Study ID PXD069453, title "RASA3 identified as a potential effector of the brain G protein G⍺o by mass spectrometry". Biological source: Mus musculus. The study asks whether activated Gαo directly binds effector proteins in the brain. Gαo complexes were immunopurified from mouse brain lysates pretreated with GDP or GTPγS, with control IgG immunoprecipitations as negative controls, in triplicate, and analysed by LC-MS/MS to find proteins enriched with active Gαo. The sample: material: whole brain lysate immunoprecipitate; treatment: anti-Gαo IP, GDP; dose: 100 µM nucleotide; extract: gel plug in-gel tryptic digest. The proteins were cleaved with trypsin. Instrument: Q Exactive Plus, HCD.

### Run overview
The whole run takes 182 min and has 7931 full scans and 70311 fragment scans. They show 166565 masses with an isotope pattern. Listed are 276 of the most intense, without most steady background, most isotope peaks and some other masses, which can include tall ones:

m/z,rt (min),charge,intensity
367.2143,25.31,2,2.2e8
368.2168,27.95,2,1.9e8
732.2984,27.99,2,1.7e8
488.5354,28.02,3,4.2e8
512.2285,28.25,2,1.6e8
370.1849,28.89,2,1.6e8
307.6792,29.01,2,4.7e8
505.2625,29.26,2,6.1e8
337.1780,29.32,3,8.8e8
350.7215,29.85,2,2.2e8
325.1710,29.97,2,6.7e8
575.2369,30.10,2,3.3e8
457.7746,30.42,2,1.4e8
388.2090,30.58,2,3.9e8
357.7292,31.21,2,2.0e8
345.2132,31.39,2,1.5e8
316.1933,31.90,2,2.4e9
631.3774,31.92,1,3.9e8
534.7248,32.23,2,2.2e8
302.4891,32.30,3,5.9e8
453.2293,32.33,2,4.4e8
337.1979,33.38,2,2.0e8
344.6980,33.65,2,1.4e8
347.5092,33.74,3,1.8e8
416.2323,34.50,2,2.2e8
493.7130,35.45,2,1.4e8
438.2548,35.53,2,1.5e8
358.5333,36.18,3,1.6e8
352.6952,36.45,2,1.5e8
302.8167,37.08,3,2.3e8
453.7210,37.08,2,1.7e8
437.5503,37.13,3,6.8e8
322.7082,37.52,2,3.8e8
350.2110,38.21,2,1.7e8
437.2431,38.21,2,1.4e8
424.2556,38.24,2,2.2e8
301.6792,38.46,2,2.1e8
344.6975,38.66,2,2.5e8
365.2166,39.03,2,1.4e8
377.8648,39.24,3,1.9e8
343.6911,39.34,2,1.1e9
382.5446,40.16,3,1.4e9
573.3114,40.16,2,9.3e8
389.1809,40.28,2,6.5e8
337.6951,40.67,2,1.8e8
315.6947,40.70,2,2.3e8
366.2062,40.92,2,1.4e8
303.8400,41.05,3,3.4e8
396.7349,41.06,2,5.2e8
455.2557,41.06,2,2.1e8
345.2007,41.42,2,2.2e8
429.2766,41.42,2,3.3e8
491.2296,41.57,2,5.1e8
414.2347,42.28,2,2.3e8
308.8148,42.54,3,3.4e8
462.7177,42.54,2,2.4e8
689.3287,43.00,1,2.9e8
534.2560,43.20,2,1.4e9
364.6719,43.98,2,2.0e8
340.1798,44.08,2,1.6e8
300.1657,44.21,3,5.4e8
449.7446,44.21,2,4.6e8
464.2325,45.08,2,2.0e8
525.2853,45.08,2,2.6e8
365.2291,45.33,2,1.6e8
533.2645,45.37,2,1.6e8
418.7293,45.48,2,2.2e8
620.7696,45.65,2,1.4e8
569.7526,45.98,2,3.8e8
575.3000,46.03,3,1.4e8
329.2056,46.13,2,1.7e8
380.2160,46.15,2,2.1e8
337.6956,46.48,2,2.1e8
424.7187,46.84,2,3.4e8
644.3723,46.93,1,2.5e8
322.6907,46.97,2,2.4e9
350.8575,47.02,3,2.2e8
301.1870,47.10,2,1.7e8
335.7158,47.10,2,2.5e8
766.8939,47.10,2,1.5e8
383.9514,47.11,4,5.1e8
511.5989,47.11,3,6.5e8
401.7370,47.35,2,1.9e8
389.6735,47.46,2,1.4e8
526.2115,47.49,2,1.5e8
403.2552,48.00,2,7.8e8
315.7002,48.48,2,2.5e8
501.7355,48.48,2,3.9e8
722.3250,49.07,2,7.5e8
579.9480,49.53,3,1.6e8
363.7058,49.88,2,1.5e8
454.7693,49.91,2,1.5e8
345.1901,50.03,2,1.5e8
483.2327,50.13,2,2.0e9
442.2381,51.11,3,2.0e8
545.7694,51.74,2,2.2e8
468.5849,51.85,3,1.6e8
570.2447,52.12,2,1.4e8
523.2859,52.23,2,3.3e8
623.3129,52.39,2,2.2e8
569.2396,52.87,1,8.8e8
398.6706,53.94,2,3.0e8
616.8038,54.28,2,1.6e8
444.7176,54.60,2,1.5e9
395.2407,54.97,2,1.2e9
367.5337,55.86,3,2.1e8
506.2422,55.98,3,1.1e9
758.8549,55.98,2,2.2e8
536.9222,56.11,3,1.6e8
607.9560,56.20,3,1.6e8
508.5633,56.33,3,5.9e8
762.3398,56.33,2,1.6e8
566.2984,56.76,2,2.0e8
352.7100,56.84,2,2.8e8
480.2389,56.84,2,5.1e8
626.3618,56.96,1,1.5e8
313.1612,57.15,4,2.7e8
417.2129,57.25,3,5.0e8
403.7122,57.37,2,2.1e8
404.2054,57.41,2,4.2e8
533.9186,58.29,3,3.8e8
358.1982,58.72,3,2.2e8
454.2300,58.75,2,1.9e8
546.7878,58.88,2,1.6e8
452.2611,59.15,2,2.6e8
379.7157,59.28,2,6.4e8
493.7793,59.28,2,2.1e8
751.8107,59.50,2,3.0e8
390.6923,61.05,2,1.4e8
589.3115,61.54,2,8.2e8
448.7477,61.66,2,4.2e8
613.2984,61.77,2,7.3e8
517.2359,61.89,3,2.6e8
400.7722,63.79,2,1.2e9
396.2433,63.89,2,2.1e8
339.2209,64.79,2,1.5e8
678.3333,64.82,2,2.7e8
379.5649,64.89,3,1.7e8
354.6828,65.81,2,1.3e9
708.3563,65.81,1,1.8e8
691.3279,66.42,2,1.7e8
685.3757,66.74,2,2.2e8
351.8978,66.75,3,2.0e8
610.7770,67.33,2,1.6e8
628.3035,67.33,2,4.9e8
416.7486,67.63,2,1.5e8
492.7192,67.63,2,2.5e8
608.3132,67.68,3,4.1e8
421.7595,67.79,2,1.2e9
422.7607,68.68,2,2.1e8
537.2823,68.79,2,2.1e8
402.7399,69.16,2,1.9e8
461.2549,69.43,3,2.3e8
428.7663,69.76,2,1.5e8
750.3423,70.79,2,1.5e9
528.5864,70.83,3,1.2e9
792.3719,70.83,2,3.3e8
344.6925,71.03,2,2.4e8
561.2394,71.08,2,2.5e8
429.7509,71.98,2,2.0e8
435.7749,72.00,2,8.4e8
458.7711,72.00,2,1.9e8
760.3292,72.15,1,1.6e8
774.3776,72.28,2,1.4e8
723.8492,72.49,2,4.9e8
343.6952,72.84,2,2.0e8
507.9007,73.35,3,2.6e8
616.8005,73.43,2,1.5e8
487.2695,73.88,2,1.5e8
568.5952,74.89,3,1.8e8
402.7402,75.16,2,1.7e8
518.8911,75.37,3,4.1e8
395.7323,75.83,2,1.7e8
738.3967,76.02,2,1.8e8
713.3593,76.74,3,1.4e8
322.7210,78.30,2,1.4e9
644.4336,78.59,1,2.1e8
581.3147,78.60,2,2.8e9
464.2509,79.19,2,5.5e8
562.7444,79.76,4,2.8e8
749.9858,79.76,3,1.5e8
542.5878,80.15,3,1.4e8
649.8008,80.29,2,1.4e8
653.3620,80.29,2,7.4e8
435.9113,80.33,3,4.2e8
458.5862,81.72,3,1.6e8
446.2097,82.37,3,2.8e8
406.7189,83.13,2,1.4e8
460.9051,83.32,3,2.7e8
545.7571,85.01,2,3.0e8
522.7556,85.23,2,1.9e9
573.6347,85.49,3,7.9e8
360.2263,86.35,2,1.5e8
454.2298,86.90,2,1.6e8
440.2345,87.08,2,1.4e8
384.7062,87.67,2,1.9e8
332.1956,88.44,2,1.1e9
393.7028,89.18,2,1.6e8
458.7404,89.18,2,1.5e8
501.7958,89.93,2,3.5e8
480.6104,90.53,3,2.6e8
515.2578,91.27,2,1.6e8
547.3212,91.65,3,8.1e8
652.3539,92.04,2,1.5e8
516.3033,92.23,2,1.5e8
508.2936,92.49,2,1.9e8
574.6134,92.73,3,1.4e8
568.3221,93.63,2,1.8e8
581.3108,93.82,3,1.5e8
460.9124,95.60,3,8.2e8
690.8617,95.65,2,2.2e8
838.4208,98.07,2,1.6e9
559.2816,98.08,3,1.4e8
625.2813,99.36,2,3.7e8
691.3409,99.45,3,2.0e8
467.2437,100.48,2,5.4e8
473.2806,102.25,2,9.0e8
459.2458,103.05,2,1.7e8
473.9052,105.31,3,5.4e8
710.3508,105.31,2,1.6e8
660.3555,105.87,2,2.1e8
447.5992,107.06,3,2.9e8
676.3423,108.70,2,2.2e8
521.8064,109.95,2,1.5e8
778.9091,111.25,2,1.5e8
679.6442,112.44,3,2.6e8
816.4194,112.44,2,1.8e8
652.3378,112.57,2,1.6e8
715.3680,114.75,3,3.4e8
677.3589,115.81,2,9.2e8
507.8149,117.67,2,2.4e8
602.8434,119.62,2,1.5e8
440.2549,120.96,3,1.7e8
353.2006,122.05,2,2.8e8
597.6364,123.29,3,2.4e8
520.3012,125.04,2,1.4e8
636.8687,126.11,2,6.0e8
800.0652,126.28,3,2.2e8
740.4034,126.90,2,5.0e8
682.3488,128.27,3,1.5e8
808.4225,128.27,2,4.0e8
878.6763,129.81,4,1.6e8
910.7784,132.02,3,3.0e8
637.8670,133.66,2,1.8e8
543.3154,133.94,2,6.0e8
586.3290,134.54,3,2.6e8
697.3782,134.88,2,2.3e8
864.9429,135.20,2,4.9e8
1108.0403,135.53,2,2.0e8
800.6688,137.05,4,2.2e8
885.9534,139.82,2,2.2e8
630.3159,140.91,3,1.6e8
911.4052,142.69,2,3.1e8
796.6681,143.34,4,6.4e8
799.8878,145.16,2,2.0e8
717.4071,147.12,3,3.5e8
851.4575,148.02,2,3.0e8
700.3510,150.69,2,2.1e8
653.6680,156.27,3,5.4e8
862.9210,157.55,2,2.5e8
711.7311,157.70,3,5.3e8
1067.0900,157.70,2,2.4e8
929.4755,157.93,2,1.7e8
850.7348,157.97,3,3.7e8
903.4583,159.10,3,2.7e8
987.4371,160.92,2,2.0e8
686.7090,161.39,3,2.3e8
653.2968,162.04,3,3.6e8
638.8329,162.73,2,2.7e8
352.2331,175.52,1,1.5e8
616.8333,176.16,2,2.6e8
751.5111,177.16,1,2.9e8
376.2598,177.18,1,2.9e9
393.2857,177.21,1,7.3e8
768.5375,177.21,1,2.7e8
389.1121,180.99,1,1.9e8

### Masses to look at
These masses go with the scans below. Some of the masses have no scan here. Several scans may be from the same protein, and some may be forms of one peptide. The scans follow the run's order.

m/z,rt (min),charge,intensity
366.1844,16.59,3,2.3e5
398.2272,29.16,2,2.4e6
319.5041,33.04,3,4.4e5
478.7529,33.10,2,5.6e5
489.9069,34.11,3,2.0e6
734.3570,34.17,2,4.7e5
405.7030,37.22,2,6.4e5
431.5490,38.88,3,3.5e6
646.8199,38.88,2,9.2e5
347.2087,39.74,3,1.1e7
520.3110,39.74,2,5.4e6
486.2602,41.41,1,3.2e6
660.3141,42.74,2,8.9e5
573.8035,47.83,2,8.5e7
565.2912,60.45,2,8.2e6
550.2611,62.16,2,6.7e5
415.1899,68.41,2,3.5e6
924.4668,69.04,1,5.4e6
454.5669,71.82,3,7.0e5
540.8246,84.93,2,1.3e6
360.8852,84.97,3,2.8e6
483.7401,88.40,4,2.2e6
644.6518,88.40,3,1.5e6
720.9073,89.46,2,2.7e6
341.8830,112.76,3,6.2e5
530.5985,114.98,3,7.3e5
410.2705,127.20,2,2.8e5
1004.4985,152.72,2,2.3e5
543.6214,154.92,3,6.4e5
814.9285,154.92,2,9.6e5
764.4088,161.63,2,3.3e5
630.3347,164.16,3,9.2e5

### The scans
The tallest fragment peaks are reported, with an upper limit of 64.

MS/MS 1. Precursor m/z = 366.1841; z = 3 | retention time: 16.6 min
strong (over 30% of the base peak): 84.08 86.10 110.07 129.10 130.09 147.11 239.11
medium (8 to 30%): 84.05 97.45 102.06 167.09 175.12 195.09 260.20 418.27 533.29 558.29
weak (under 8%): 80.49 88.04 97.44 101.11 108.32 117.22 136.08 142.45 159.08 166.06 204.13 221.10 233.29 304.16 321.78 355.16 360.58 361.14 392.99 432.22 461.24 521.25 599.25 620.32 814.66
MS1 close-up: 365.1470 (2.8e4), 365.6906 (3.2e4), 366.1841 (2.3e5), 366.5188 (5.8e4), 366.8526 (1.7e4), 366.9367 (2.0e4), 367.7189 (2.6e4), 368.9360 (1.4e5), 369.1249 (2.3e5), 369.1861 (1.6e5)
Plausible peptides: {"THTHSDSALK": "99%"}
What each peak is:
147.11: y1
260.20: y2
418.27: y4
533.29: y5
620.32: y6
239.11: b2
129.10: y1-H2O
130.09: y1-NH3
221.10: b2-H2O
159.08: int(SA)
84.08: Imm-K-NH3
86.10: Imm-L/I
88.04: Imm-D
101.11: Imm-K
110.07: Imm-H

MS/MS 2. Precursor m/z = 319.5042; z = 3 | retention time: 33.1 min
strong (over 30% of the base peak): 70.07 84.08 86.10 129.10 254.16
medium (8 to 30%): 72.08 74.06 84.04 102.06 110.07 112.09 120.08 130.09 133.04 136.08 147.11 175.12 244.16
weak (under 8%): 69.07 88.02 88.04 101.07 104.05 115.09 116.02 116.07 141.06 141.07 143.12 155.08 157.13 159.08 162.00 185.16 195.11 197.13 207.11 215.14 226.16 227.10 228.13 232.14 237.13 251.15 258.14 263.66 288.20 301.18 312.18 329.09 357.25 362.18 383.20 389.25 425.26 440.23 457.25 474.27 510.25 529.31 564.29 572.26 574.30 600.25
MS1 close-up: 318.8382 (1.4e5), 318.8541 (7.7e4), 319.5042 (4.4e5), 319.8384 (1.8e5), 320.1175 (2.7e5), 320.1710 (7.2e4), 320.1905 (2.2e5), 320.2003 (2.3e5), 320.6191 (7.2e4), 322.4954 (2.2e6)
Plausible peptides: {"RPEGC[+57.0215]LPK": "99%"}
What each peak is:
147.11: y1
74.06: y1++
244.16: y2
357.25: y3
574.30: y5
254.16: b2
383.20: b3
440.23: b4
600.25: b5
129.10: y1-H2O
130.09: y1-NH3
226.16: y2-H2O
237.13: b2-NH3
572.26: a5
70.07: Imm-P
84.04: Imm-E-H2O
84.08: Imm-K-NH3
86.10: Imm-L/I
102.06: Imm-E
112.09: Imm-R-NH3
133.04: Imm-C(cam)

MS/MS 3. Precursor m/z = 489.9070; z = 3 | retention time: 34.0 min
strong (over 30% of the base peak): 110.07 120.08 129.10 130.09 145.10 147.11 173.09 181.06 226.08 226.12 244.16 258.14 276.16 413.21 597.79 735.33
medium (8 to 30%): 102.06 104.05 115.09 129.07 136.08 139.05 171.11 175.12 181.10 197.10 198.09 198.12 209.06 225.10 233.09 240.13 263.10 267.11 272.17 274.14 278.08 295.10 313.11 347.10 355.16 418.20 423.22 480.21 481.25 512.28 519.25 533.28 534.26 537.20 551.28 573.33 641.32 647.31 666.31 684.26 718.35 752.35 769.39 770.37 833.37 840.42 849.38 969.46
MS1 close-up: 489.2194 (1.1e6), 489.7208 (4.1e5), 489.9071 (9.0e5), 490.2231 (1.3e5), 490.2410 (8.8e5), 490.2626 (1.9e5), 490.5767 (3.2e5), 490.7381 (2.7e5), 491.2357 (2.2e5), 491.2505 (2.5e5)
Plausible peptides: {"TATPQQ[+0.9840]AQEVHEK": "95%"}
What each peak is:
147.11: y1
276.16: y2
413.21: y3
512.28: y4
641.32: y5
769.39: y6
840.42: y7
969.46: y8
597.79: y10++
173.09: b2
274.14: b3
129.10: y1-H2O
130.09: y1-NH3
258.14: y2-H2O
752.35: y6-NH3
145.10: a2
355.16: int(PQQ[+0.9840])
102.06: Imm-E
110.07: Imm-H

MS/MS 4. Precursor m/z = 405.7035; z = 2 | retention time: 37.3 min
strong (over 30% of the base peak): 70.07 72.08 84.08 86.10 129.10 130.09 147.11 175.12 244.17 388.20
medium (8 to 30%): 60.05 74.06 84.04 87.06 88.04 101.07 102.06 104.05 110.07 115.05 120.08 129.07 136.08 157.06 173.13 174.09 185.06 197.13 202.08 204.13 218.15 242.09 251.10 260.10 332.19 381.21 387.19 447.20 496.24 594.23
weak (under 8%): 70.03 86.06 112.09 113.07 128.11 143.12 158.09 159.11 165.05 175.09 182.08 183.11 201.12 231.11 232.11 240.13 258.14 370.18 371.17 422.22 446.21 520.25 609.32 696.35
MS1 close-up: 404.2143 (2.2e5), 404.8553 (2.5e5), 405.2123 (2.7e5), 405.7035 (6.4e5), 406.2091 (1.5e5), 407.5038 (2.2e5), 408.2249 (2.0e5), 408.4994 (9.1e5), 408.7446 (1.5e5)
Plausible peptides: {"NSLDYAK": "99%"}
What each peak is:
147.11: y1
218.15: y2
381.21: y3
496.24: y4
609.32: y5
696.35: y6
202.08: b2
129.10: y1-H2O
130.09: y1-NH3
201.12: y2-NH3
185.06: b2-NH3
87.06: a1
174.09: a2
60.05: Imm-S
84.08: Imm-K-NH3
86.10: Imm-L/I
88.04: Imm-D
136.08: Imm-Y

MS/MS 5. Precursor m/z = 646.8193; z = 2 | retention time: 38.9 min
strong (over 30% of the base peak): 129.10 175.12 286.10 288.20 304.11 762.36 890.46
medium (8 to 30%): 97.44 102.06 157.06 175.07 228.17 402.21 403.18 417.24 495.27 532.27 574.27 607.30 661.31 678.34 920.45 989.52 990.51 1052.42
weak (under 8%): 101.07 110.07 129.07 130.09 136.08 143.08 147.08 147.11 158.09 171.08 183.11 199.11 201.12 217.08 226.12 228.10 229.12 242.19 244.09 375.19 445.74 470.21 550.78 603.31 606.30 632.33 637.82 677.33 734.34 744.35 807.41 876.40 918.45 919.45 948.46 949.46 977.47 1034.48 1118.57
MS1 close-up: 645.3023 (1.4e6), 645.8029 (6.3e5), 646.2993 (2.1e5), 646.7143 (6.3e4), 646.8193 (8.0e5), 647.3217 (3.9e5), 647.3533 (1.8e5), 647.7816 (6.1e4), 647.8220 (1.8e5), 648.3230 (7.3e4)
Plausible peptides: {"SSEVKTEDELR": "99%"}
What each peak is:
175.12: y1
288.20: y2
417.24: y3
532.27: y4
661.31: y5
762.36: y6
890.46: y7
445.74: y7++
989.52: y8
495.27: y8++
1118.57: y9
603.31: y10++
175.07: b2
304.11: b3
403.18: b4
632.33: b6
876.40: b8
158.09: y1-NH3
550.78: y9-H2O++
157.06: b2-H2O
286.10: b3-H2O
744.35: b7-NH3
147.08: a2
375.19: a4
637.82: precursor-H2O++
201.12: int(EV-CO)
217.08: int(SE)
228.17: int(VK)
229.12: int(EV)
102.06: Imm-E

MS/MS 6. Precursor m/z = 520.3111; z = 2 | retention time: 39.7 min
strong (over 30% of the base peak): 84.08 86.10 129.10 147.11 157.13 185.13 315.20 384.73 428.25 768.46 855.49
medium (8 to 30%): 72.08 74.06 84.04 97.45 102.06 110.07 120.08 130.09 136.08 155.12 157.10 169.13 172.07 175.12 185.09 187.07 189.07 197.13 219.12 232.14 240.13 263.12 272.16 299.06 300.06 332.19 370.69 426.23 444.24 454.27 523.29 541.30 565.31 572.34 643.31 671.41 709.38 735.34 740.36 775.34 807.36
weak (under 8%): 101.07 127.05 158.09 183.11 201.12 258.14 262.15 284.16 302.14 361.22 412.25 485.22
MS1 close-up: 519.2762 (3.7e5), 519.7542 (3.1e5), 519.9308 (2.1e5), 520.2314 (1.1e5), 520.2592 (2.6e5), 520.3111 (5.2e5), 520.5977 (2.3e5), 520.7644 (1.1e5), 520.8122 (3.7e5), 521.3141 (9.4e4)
Plausible peptides: {"ALSPVKEPAK": "99%"}
What each peak is:
147.11: y1
315.20: y3
444.24: y4
572.34: y5
671.41: y6
768.46: y7
384.73: y7++
855.49: y8
428.25: y8++
185.13: b2
272.16: b3
129.10: y1-H2O
130.09: y1-NH3
201.12: y2-NH3
426.23: y4-H2O
157.13: a2
157.10: int(SP-CO)
169.13: int(PV-CO)
185.09: int(SP)
197.13: int(PV)
240.13: int(KE-H2O)
258.14: int(KE)
284.16: int(SPV)
412.25: int(SPVK)
454.27: int(PVKE)
72.08: Imm-V
84.04: Imm-E-H2O
84.08: Imm-K-NH3
86.10: Imm-L/I
102.06: Imm-E

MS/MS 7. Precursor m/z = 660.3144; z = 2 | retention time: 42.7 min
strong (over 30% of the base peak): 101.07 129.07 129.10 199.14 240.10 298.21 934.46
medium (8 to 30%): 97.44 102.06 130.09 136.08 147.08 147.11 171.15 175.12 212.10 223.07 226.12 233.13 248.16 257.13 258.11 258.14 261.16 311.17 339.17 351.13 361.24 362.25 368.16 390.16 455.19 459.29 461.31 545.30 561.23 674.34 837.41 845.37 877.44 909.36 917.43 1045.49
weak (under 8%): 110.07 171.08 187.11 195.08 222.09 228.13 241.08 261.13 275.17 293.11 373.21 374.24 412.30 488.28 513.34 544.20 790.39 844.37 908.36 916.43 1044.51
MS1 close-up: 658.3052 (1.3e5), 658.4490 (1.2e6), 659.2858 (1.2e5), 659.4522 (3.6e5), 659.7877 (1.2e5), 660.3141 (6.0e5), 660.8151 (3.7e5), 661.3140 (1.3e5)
Plausible peptides: {"EQQPYEGNINK": "99%"}
What each peak is:
147.11: y1
261.16: y2
374.24: y3
488.28: y4
545.30: y5
674.34: y6
837.41: y7
934.46: y8
258.11: b2
129.10: y1-H2O
130.09: y1-NH3
917.43: y8-NH3
1044.51: y9-H2O
1045.49: y9-NH3
240.10: b2-H2O
241.08: b2-NH3
368.16: b3-H2O
102.06: a1
226.12: int(QP)
228.13: int(NI)
257.13: int(QQ)
293.11: int(YE)
390.16: int(PYE)
561.23: int(PYEGN)
101.07: Imm-Q
136.08: Imm-Y

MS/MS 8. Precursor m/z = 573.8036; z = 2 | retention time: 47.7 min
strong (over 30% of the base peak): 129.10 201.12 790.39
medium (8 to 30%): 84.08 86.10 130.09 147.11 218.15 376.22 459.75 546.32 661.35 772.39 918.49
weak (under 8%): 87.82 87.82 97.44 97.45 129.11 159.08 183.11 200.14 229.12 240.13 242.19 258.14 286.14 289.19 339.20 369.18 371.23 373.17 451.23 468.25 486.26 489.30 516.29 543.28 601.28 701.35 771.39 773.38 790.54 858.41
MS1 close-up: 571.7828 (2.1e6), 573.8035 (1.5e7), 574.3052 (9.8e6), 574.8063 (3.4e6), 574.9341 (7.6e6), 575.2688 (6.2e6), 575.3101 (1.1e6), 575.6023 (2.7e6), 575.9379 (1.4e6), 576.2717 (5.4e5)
Plausible peptides: none found

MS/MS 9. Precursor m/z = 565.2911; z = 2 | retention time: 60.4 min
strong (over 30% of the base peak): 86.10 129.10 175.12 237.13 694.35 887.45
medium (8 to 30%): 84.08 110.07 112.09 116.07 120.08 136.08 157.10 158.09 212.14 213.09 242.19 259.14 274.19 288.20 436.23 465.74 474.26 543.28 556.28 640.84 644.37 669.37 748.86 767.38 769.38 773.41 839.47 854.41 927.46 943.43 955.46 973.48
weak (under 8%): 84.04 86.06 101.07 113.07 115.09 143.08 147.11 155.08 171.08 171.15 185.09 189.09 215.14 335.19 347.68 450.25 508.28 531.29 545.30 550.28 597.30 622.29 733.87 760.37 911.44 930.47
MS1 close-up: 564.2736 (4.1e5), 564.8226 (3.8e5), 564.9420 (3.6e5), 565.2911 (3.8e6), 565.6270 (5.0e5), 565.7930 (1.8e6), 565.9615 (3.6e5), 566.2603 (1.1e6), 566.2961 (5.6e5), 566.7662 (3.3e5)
Plausible peptides: {"[-17.0265]-QAPRPSFSTR": "99%"}
What each peak is:
175.12: y1
597.30: y5
694.35: y6
347.68: y6++
474.26: y8++
436.23: b4
767.38: b7
854.41: b8
955.46: b9
158.09: y1-NH3
259.14: y2-NH3
465.74: y8-NH3++
84.04: a1
155.08: a2
927.46: a9
556.28: precursor-H2O++
101.07: Imm-Q
112.09: Imm-R-NH3
120.08: Imm-F

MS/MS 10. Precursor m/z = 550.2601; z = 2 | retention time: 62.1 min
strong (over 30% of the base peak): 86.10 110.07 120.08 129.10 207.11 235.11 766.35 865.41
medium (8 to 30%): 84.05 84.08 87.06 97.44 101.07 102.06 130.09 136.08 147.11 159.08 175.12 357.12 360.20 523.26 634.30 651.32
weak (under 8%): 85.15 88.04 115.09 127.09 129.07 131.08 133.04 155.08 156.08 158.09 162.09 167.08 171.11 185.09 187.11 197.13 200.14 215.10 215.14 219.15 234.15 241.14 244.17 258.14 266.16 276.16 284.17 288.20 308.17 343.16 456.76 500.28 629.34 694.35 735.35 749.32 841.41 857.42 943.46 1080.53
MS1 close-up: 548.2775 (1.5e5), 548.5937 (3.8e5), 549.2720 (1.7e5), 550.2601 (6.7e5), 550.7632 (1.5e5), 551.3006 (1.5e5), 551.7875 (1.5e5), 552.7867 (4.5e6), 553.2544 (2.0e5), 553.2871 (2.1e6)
Plausible peptides: {"SFVDQYGQR": "99%"}
What each peak is:
175.12: y1
360.20: y3
523.26: y4
651.32: y5
766.35: y6
865.41: y7
235.11: b2
158.09: y1-NH3
634.30: y5-NH3
749.32: y6-NH3
207.11: a2
187.11: int(VD-CO)
215.10: int(VD)
84.05: Imm-Q-NH3
88.04: Imm-D
101.07: Imm-Q
120.08: Imm-F
136.08: Imm-Y

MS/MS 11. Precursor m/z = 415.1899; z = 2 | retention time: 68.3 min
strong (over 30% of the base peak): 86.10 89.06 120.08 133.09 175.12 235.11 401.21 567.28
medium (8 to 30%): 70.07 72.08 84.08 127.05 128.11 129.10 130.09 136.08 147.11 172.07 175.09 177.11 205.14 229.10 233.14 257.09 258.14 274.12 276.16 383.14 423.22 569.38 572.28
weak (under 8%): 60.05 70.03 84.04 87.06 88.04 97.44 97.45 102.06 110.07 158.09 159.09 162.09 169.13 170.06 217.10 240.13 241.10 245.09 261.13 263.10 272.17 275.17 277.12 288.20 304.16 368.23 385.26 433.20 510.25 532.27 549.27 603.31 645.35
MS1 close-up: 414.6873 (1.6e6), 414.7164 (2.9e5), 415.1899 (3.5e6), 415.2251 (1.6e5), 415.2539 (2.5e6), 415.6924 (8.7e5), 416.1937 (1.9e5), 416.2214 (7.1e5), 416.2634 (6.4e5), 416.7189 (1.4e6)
Plausible peptides: {"DFGSFEK": "85%"}
What each peak is:
147.11: y1
276.16: y2
423.22: y3
510.25: y4
567.28: y5
263.10: b2
129.10: y1-H2O
130.09: y1-NH3
258.14: y2-H2O
549.27: y5-H2O
245.09: b2-H2O
88.04: a1
235.11: a2
60.05: Imm-S
84.04: Imm-E-H2O
84.08: Imm-K-NH3
102.06: Imm-E
120.08: Imm-F

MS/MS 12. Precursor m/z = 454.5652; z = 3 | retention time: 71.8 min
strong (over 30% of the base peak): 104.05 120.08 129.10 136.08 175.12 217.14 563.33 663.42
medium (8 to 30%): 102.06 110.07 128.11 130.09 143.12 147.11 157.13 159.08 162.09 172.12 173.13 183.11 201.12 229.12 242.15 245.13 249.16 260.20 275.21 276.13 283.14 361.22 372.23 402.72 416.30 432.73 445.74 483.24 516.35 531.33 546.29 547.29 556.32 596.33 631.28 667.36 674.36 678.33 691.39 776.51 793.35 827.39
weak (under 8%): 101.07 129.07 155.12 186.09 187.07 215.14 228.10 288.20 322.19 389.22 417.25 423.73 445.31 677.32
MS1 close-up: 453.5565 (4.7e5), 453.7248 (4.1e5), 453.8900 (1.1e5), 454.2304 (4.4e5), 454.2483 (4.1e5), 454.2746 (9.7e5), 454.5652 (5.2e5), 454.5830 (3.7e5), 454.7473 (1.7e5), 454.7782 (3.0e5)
Plausible peptides: none found

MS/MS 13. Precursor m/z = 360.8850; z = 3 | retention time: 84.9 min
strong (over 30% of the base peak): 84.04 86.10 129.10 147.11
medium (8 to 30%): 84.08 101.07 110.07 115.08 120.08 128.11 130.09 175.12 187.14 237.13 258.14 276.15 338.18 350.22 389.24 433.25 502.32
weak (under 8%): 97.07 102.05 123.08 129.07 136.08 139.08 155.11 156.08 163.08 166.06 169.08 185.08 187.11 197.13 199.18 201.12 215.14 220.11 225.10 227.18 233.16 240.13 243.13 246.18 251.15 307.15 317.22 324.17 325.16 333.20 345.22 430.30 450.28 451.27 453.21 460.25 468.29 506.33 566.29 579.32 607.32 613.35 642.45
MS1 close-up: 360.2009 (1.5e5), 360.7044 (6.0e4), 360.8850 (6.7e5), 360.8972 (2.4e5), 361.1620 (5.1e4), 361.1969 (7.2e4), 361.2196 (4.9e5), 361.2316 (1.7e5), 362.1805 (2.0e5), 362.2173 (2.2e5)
Plausible peptides: {"VHLTQLLEK": "99%"}
What each peak is:
147.11: y1
276.15: y2
389.24: y3
502.32: y4
237.13: b2
350.22: b3
451.27: b4
579.32: b5
129.10: y1-H2O
130.09: y1-NH3
258.14: y2-H2O
613.35: y5-NH3
433.25: b4-H2O
187.14: int(LT-CO)
197.13: int(LT-H2O)
199.18: int(LL-CO)
215.14: int(LT)
227.18: int(LL)
243.13: int(LE)
251.15: int(HL)
84.04: Imm-E-H2O
84.08: Imm-K-NH3
86.10: Imm-L/I
101.07: Imm-Q
102.05: Imm-E
110.07: Imm-H

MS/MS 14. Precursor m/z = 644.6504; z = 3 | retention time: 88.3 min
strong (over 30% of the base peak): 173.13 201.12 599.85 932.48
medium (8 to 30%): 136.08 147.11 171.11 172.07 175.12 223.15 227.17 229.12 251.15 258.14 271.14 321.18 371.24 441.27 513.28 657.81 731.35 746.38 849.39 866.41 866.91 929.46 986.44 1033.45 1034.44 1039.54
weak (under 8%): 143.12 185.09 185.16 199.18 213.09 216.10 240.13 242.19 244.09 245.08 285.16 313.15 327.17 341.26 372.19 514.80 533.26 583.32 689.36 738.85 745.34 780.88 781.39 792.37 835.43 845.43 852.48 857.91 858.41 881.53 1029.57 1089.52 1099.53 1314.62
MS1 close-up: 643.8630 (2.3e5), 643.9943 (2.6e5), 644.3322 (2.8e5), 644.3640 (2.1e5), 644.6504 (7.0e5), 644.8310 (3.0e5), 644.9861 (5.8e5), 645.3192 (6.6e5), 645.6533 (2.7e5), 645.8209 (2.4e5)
Plausible peptides: {"SLGNVFSQIHC[+57.0215]RPDSSK": "99%"}
What each peak is:
147.11: y1
321.18: y3
533.26: y5
689.36: y6
849.39: y7
986.44: y8
1099.53: y9
1314.62: y11
657.81: y11++
731.35: y12++
780.88: y13++
866.41: y15++
201.12: b2
258.14: b3
372.19: b4
857.91: y15-NH3++
240.13: b3-H2O
929.46: b9-NH3
173.13: a2
143.12: int(LG-CO)
171.11: int(LG)
172.07: int(GN)
185.09: int(PD-CO)
213.09: int(PD)
216.10: int(SQ)
223.15: int(IH-CO)
251.15: int(IH)
271.14: int(GNV)
285.16: int(LGN)
858.41: y15-NH3++ isotope
866.91: y15++ isotope

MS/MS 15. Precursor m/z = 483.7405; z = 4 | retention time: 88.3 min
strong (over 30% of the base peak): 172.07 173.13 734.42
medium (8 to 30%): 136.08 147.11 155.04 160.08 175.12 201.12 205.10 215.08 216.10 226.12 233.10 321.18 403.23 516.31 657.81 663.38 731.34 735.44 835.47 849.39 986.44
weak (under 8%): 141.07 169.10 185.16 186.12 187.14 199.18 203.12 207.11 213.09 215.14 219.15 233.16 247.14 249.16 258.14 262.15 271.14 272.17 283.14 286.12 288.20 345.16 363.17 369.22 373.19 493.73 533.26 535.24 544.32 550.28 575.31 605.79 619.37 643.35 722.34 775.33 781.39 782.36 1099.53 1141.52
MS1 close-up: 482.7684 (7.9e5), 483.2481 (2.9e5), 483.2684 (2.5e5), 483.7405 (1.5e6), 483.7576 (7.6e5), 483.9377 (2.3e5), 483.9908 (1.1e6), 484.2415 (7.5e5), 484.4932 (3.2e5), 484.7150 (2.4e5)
The same neutral mass as scan 14, at another charge and at about the same time. Shared peaks include scan 14's y1, y3, y5, y7, y8, y9, y11++ and y12++.
Plausible peptides: {"SLGNVFSQIHC[+57.0215]RPDSSK": "99%"}
What each peak is:
147.11: y1
321.18: y3
533.26: y5
849.39: y7
986.44: y8
493.73: y8++
1099.53: y9
657.81: y11++
731.34: y12++
201.12: b2
258.14: b3
605.79: y10-NH3++
722.34: y12-H2O++
173.13: a2
271.14: int(GNV)
345.16: int(FSQ-H2O)
363.17: int(FSQ)

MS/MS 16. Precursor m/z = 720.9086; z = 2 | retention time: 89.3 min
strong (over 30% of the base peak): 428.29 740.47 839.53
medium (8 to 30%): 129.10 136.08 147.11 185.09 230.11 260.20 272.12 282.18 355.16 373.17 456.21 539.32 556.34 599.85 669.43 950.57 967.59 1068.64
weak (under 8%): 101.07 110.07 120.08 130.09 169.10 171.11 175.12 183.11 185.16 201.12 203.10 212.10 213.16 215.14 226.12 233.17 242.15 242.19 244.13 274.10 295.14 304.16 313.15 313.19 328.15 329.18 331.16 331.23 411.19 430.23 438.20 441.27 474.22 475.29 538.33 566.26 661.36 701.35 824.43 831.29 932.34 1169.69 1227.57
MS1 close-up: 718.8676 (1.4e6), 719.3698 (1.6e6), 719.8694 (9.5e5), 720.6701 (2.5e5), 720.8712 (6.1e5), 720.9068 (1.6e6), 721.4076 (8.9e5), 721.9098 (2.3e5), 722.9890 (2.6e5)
Plausible peptides: {"GDVTTQVALQPALK": "99%"}
What each peak is:
147.11: y1
260.20: y2
331.23: y3
428.29: y4
556.34: y5
669.43: y6
740.47: y7
839.53: y8
967.59: y9
1068.64: y10
1169.69: y11
272.12: b3
373.17: b4
474.22: b5
701.35: b7
129.10: y1-H2O
130.09: y1-NH3
242.19: y2-H2O
539.32: y5-NH3
950.57: y9-NH3
355.16: b4-H2O
456.21: b5-H2O
244.13: a3
169.10: int(PA)
171.11: int(VA)
183.11: int(VT-H2O)
185.09: int(TT-H2O)
201.12: int(VT)
203.10: int(TT)
212.10: int(TQ-H2O)
226.12: int(QP)
230.11: int(TQ)
242.15: int(LQ)
282.18: int(PAL)
313.15: int(TTQ-H2O)
313.19: int(ALQ)
329.18: int(TQV)
331.16: int(TTQ)
430.23: int(VTTQ)
101.07: Imm-Q

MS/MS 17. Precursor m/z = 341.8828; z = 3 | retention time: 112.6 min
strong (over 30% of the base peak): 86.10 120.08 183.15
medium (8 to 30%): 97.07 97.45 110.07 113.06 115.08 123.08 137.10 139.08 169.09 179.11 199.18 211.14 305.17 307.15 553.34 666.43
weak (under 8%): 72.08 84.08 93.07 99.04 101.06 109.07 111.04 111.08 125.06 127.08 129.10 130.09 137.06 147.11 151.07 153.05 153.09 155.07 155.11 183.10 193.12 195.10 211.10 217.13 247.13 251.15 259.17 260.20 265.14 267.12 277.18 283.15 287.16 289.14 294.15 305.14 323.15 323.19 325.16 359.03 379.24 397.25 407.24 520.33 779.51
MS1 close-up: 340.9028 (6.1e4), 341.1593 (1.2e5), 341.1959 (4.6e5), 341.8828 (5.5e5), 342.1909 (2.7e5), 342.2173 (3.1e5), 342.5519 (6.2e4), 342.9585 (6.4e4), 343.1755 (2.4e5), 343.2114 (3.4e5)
Plausible peptides: {"FPILGVHLK": "99%"}
What each peak is:
147.11: y1
260.20: y2
397.25: y3
553.34: y5
277.18: y5++
666.43: y6
779.51: y7
129.10: y1-H2O
130.09: y1-NH3
379.24: y3-H2O
217.13: a2
294.15: int(GVH)
407.24: int(LGVH)
72.08: Imm-V
84.08: Imm-K-NH3
86.10: Imm-L/I
110.07: Imm-H
120.08: Imm-F

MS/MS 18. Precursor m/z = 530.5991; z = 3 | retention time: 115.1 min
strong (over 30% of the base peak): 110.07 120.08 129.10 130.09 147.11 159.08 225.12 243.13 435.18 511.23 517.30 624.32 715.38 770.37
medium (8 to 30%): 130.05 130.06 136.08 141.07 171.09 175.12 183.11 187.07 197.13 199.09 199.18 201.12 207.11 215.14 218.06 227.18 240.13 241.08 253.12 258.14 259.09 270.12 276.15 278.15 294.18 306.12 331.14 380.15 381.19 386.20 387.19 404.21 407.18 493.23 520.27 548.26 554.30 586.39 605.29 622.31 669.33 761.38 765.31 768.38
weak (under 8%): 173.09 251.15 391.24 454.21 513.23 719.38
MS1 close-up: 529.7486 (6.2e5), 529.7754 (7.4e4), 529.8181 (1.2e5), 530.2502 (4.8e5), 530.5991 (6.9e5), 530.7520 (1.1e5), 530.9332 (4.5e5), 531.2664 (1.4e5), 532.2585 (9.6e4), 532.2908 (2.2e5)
Plausible peptides: {"GEGLQEGVDWLQEK isolated at M+2": "85%"}
What each peak is:
147.11: y1
276.15: y2
404.21: y3
517.30: y4
187.07: b2
770.37: b8
129.10: y1-H2O
130.09: y1-NH3
258.14: y2-H2O
386.20: y3-H2O
387.19: y3-NH3
159.08: a2

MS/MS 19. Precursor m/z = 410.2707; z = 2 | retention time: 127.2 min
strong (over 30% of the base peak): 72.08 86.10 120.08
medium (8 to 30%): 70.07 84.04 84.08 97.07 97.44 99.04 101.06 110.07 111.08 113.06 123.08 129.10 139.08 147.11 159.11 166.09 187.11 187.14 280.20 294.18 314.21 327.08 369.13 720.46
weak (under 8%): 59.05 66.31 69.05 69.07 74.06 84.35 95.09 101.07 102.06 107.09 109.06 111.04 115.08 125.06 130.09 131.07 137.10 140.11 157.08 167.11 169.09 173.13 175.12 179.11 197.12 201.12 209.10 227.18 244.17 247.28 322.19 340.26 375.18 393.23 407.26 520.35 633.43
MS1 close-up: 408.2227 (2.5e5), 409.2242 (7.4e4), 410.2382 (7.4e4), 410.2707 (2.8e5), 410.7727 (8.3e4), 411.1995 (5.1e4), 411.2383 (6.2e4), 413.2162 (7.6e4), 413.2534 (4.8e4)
Plausible peptides: {"VSLLIFK": "90%", "VSILLFK": "10%"}
The I/L forms fit the peaks equally well.
What each peak is under the best match:
147.11: y1
294.18: y2
407.26: y3
520.35: y4
633.43: y5
720.46: y6
187.11: b2
129.10: y1-H2O
130.09: y1-NH3
159.11: a2
201.12: int(SL)
227.18: int(LL)
314.21: int(SLL)
340.26: int(LLI)
72.08: Imm-V
84.08: Imm-K-NH3
86.10: Imm-L/I
120.08: Imm-F

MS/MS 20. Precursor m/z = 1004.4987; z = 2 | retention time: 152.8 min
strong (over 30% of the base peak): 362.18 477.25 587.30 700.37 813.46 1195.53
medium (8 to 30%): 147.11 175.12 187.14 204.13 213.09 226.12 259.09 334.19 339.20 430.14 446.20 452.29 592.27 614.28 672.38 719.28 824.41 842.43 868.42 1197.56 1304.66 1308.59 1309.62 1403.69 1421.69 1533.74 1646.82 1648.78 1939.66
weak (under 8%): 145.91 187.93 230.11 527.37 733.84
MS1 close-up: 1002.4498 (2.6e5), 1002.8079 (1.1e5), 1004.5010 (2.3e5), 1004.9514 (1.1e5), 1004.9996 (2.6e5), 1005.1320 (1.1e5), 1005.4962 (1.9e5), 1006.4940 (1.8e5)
Plausible peptides: {"[-17.0265]-QLHPQLLPDDYLDC[+57.0215]LGK": "99%"}
What each peak is:
147.11: y1
204.13: y2
477.25: y4
592.27: y5
868.42: y7
1195.53: y10
1308.59: y11
1421.69: y12
1646.82: y14
362.18: b3
587.30: b5
700.37: b6
813.46: b7
1403.69: y12-H2O
334.19: a3
672.38: a6
213.09: int(PD)
226.12: int(PQ)
339.20: int(PQL)
452.29: int(PQLL)
719.28: int(PDDYLD)

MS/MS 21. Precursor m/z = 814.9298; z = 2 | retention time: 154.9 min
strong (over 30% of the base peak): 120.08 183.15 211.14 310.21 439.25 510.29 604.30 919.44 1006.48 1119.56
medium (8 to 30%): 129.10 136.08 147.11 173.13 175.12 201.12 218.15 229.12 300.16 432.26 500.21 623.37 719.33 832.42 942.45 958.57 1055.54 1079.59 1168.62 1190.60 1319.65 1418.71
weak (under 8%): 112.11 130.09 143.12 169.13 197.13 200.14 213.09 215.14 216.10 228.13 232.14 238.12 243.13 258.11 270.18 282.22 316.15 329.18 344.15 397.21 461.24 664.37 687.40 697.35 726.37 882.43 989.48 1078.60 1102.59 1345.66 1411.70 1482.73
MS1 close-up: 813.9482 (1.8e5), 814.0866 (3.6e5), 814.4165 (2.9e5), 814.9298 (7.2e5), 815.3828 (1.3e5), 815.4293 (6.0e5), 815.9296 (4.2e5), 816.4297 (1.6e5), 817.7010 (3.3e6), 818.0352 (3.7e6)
Plausible peptides: {"[+26.0157]-LAVEALSSLDGDLSGR": "90%"}
What each peak is:
175.12: y1
232.14: y2
432.26: y4
604.30: y6
719.33: y7
832.42: y8
919.44: y9
1006.48: y10
1119.56: y11
1190.60: y12
1319.65: y13
1418.71: y14
211.14: b2
310.21: b3
439.25: b4
510.29: b5
623.37: b6
112.11: a1
183.15: a2
282.22: a3
173.13: int(LS-CO)
201.12: int(LS)
229.12: int(VE)
300.16: int(AVE)
316.15: int(SLD)

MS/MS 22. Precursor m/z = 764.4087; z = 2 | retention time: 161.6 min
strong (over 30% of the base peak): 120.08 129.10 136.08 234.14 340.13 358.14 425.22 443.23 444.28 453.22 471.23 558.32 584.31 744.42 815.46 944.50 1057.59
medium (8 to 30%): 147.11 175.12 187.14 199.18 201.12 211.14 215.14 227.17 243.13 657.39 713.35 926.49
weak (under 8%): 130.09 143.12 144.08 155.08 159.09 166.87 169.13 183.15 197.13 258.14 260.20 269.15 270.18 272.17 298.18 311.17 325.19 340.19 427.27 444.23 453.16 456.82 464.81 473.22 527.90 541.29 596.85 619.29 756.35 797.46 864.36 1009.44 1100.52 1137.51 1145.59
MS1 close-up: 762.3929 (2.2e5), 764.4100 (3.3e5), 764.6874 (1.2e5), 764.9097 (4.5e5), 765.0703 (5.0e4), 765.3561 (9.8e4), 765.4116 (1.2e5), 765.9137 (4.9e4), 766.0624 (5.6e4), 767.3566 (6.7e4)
Plausible peptides: {"C[+39.9949]LTIIEASVNPISK": "70%"}
What each peak is:
147.11: y1
234.14: y2
444.28: y4
558.32: y5
657.39: y6
744.42: y7
815.46: y8
944.50: y9
1057.59: y10
358.14: b3
471.23: b4
584.31: b5
713.35: b6
129.10: y1-H2O
130.09: y1-NH3
541.29: y5-NH3
926.49: y9-H2O
340.13: b3-H2O
453.22: b4-H2O
443.23: a4
183.15: int(PI-CO)
187.14: int(LT-CO)
197.13: int(LT-H2O)
199.18: int(II-CO)
201.12: int(IS)
211.14: int(PI)
215.14: int(LT)
227.17: int(II)
243.13: int(IE)
258.14: int(ASV)
298.18: int(PIS)
311.17: int(VNP)
325.19: int(NPI)

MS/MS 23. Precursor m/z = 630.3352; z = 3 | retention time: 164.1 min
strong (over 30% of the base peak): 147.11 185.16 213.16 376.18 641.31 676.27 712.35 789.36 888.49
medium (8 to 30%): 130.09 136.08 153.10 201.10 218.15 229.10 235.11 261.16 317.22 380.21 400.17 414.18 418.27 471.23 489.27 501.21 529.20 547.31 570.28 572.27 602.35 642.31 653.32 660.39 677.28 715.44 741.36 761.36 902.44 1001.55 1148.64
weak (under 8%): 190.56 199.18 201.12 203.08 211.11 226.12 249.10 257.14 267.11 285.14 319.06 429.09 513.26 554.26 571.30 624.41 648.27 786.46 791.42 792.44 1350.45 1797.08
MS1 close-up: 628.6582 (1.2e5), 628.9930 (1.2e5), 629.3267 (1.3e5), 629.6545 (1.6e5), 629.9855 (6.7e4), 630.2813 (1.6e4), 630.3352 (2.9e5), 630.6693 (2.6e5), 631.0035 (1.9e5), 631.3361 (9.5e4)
Plausible peptides: {"VLDFEHFLPMLQ[+0.9840]TVAK": "99%"}
What each peak is:
147.11: y1
218.15: y2
317.22: y3
418.27: y4
547.31: y5
660.39: y6
791.42: y7
888.49: y8
1148.64: y10
213.16: b2
741.36: b6
130.09: y1-NH3
201.12: y2-NH3
185.16: a2
201.10: int(PM-CO)
229.10: int(PM)
249.10: int(EH-H2O)
267.11: int(EH)
414.18: int(FEH)
471.23: int(PMLQ[+0.9840])
529.20: int(DFEH)
572.27: int(PMLQ[+0.9840]T)

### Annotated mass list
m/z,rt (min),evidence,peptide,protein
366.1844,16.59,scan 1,THTHSDSALK,Bltp1
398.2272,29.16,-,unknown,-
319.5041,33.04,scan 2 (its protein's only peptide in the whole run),RPEGC[+57.0215]LPK,Agap3 (rests on one peptide)
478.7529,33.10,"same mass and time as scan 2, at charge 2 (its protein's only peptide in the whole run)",RPEGC[+57.0215]LPK,Agap3 (rests on one peptide)
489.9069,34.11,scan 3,TATPQQ[+0.9840]AQEVHEK,Tpi1
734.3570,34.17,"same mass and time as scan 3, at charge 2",TATPQQ[+0.9840]AQEVHEK,Tpi1
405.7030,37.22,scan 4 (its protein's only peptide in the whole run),NSLDYAK,Rasgrf1 (rests on one peptide)
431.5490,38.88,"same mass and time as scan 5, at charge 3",SSEVKTEDELR,Auh
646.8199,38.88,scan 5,SSEVKTEDELR,Auh
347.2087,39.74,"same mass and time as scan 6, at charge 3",ALSPVKEPAK,Synpo
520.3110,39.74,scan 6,ALSPVKEPAK,Synpo
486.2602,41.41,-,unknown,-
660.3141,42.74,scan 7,EQQPYEGNINK,Lrrc7
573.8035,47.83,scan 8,unknown,-
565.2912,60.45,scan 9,[-17.0265]-QAPRPSFSTR,Synpo
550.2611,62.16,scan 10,SFVDQYGQR,Calb1
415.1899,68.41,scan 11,DFGSFEK,Sod2
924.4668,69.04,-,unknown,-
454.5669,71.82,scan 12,unknown,-
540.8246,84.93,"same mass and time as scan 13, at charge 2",VHLTQLLEK,Phyhipl
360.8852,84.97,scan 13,VHLTQLLEK,Phyhipl
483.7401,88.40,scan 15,SLGNVFSQIHC[+57.0215]RPDSSK,Lrrc7
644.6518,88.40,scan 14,SLGNVFSQIHC[+57.0215]RPDSSK,Lrrc7
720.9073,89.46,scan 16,GDVTTQVALQPALK,Sod2
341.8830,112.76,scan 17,FPILGVHLK,Rasgrp2
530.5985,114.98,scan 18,GEGLQEGVDWLQEK isolated at M+2,-
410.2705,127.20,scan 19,VSLLIFK,Mecr (or a close relative)
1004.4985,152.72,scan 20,[-17.0265]-QLHPQLLPDDYLDC[+57.0215]LGK,Gpc1
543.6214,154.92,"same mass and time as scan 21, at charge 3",[+26.0157]-LAVEALSSLDGDLSGR,Ckb
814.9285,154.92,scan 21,[+26.0157]-LAVEALSSLDGDLSGR,Ckb
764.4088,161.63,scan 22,C[+39.9949]LTIIEASVNPISK (uncertain),"Lrrc7, if the peptide is right"
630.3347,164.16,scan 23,VLDFEHFLPMLQ[+0.9840]TVAK,Myl6

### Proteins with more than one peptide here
- Scans 6 and 9: 2 peptides of Synaptopodin (Synpo, Q8CC35). These scans cover residues 803-812 and 904-913 of its 929 residues.
- Scans 7, 14 and 15: 2 peptides of Leucine-rich repeat-containing protein 7 (Lrrc7, Q80TE7). These scans cover residues 904-920 and 1345-1355 of its 1490 residues. Scan 22 may belong here too.
- Scans 11 and 16: 2 peptides of Superoxide dismutase [Mn], mitochondrial (Sod2, P09671). These scans cover residues 76-89 and 124-130 of its 222 residues.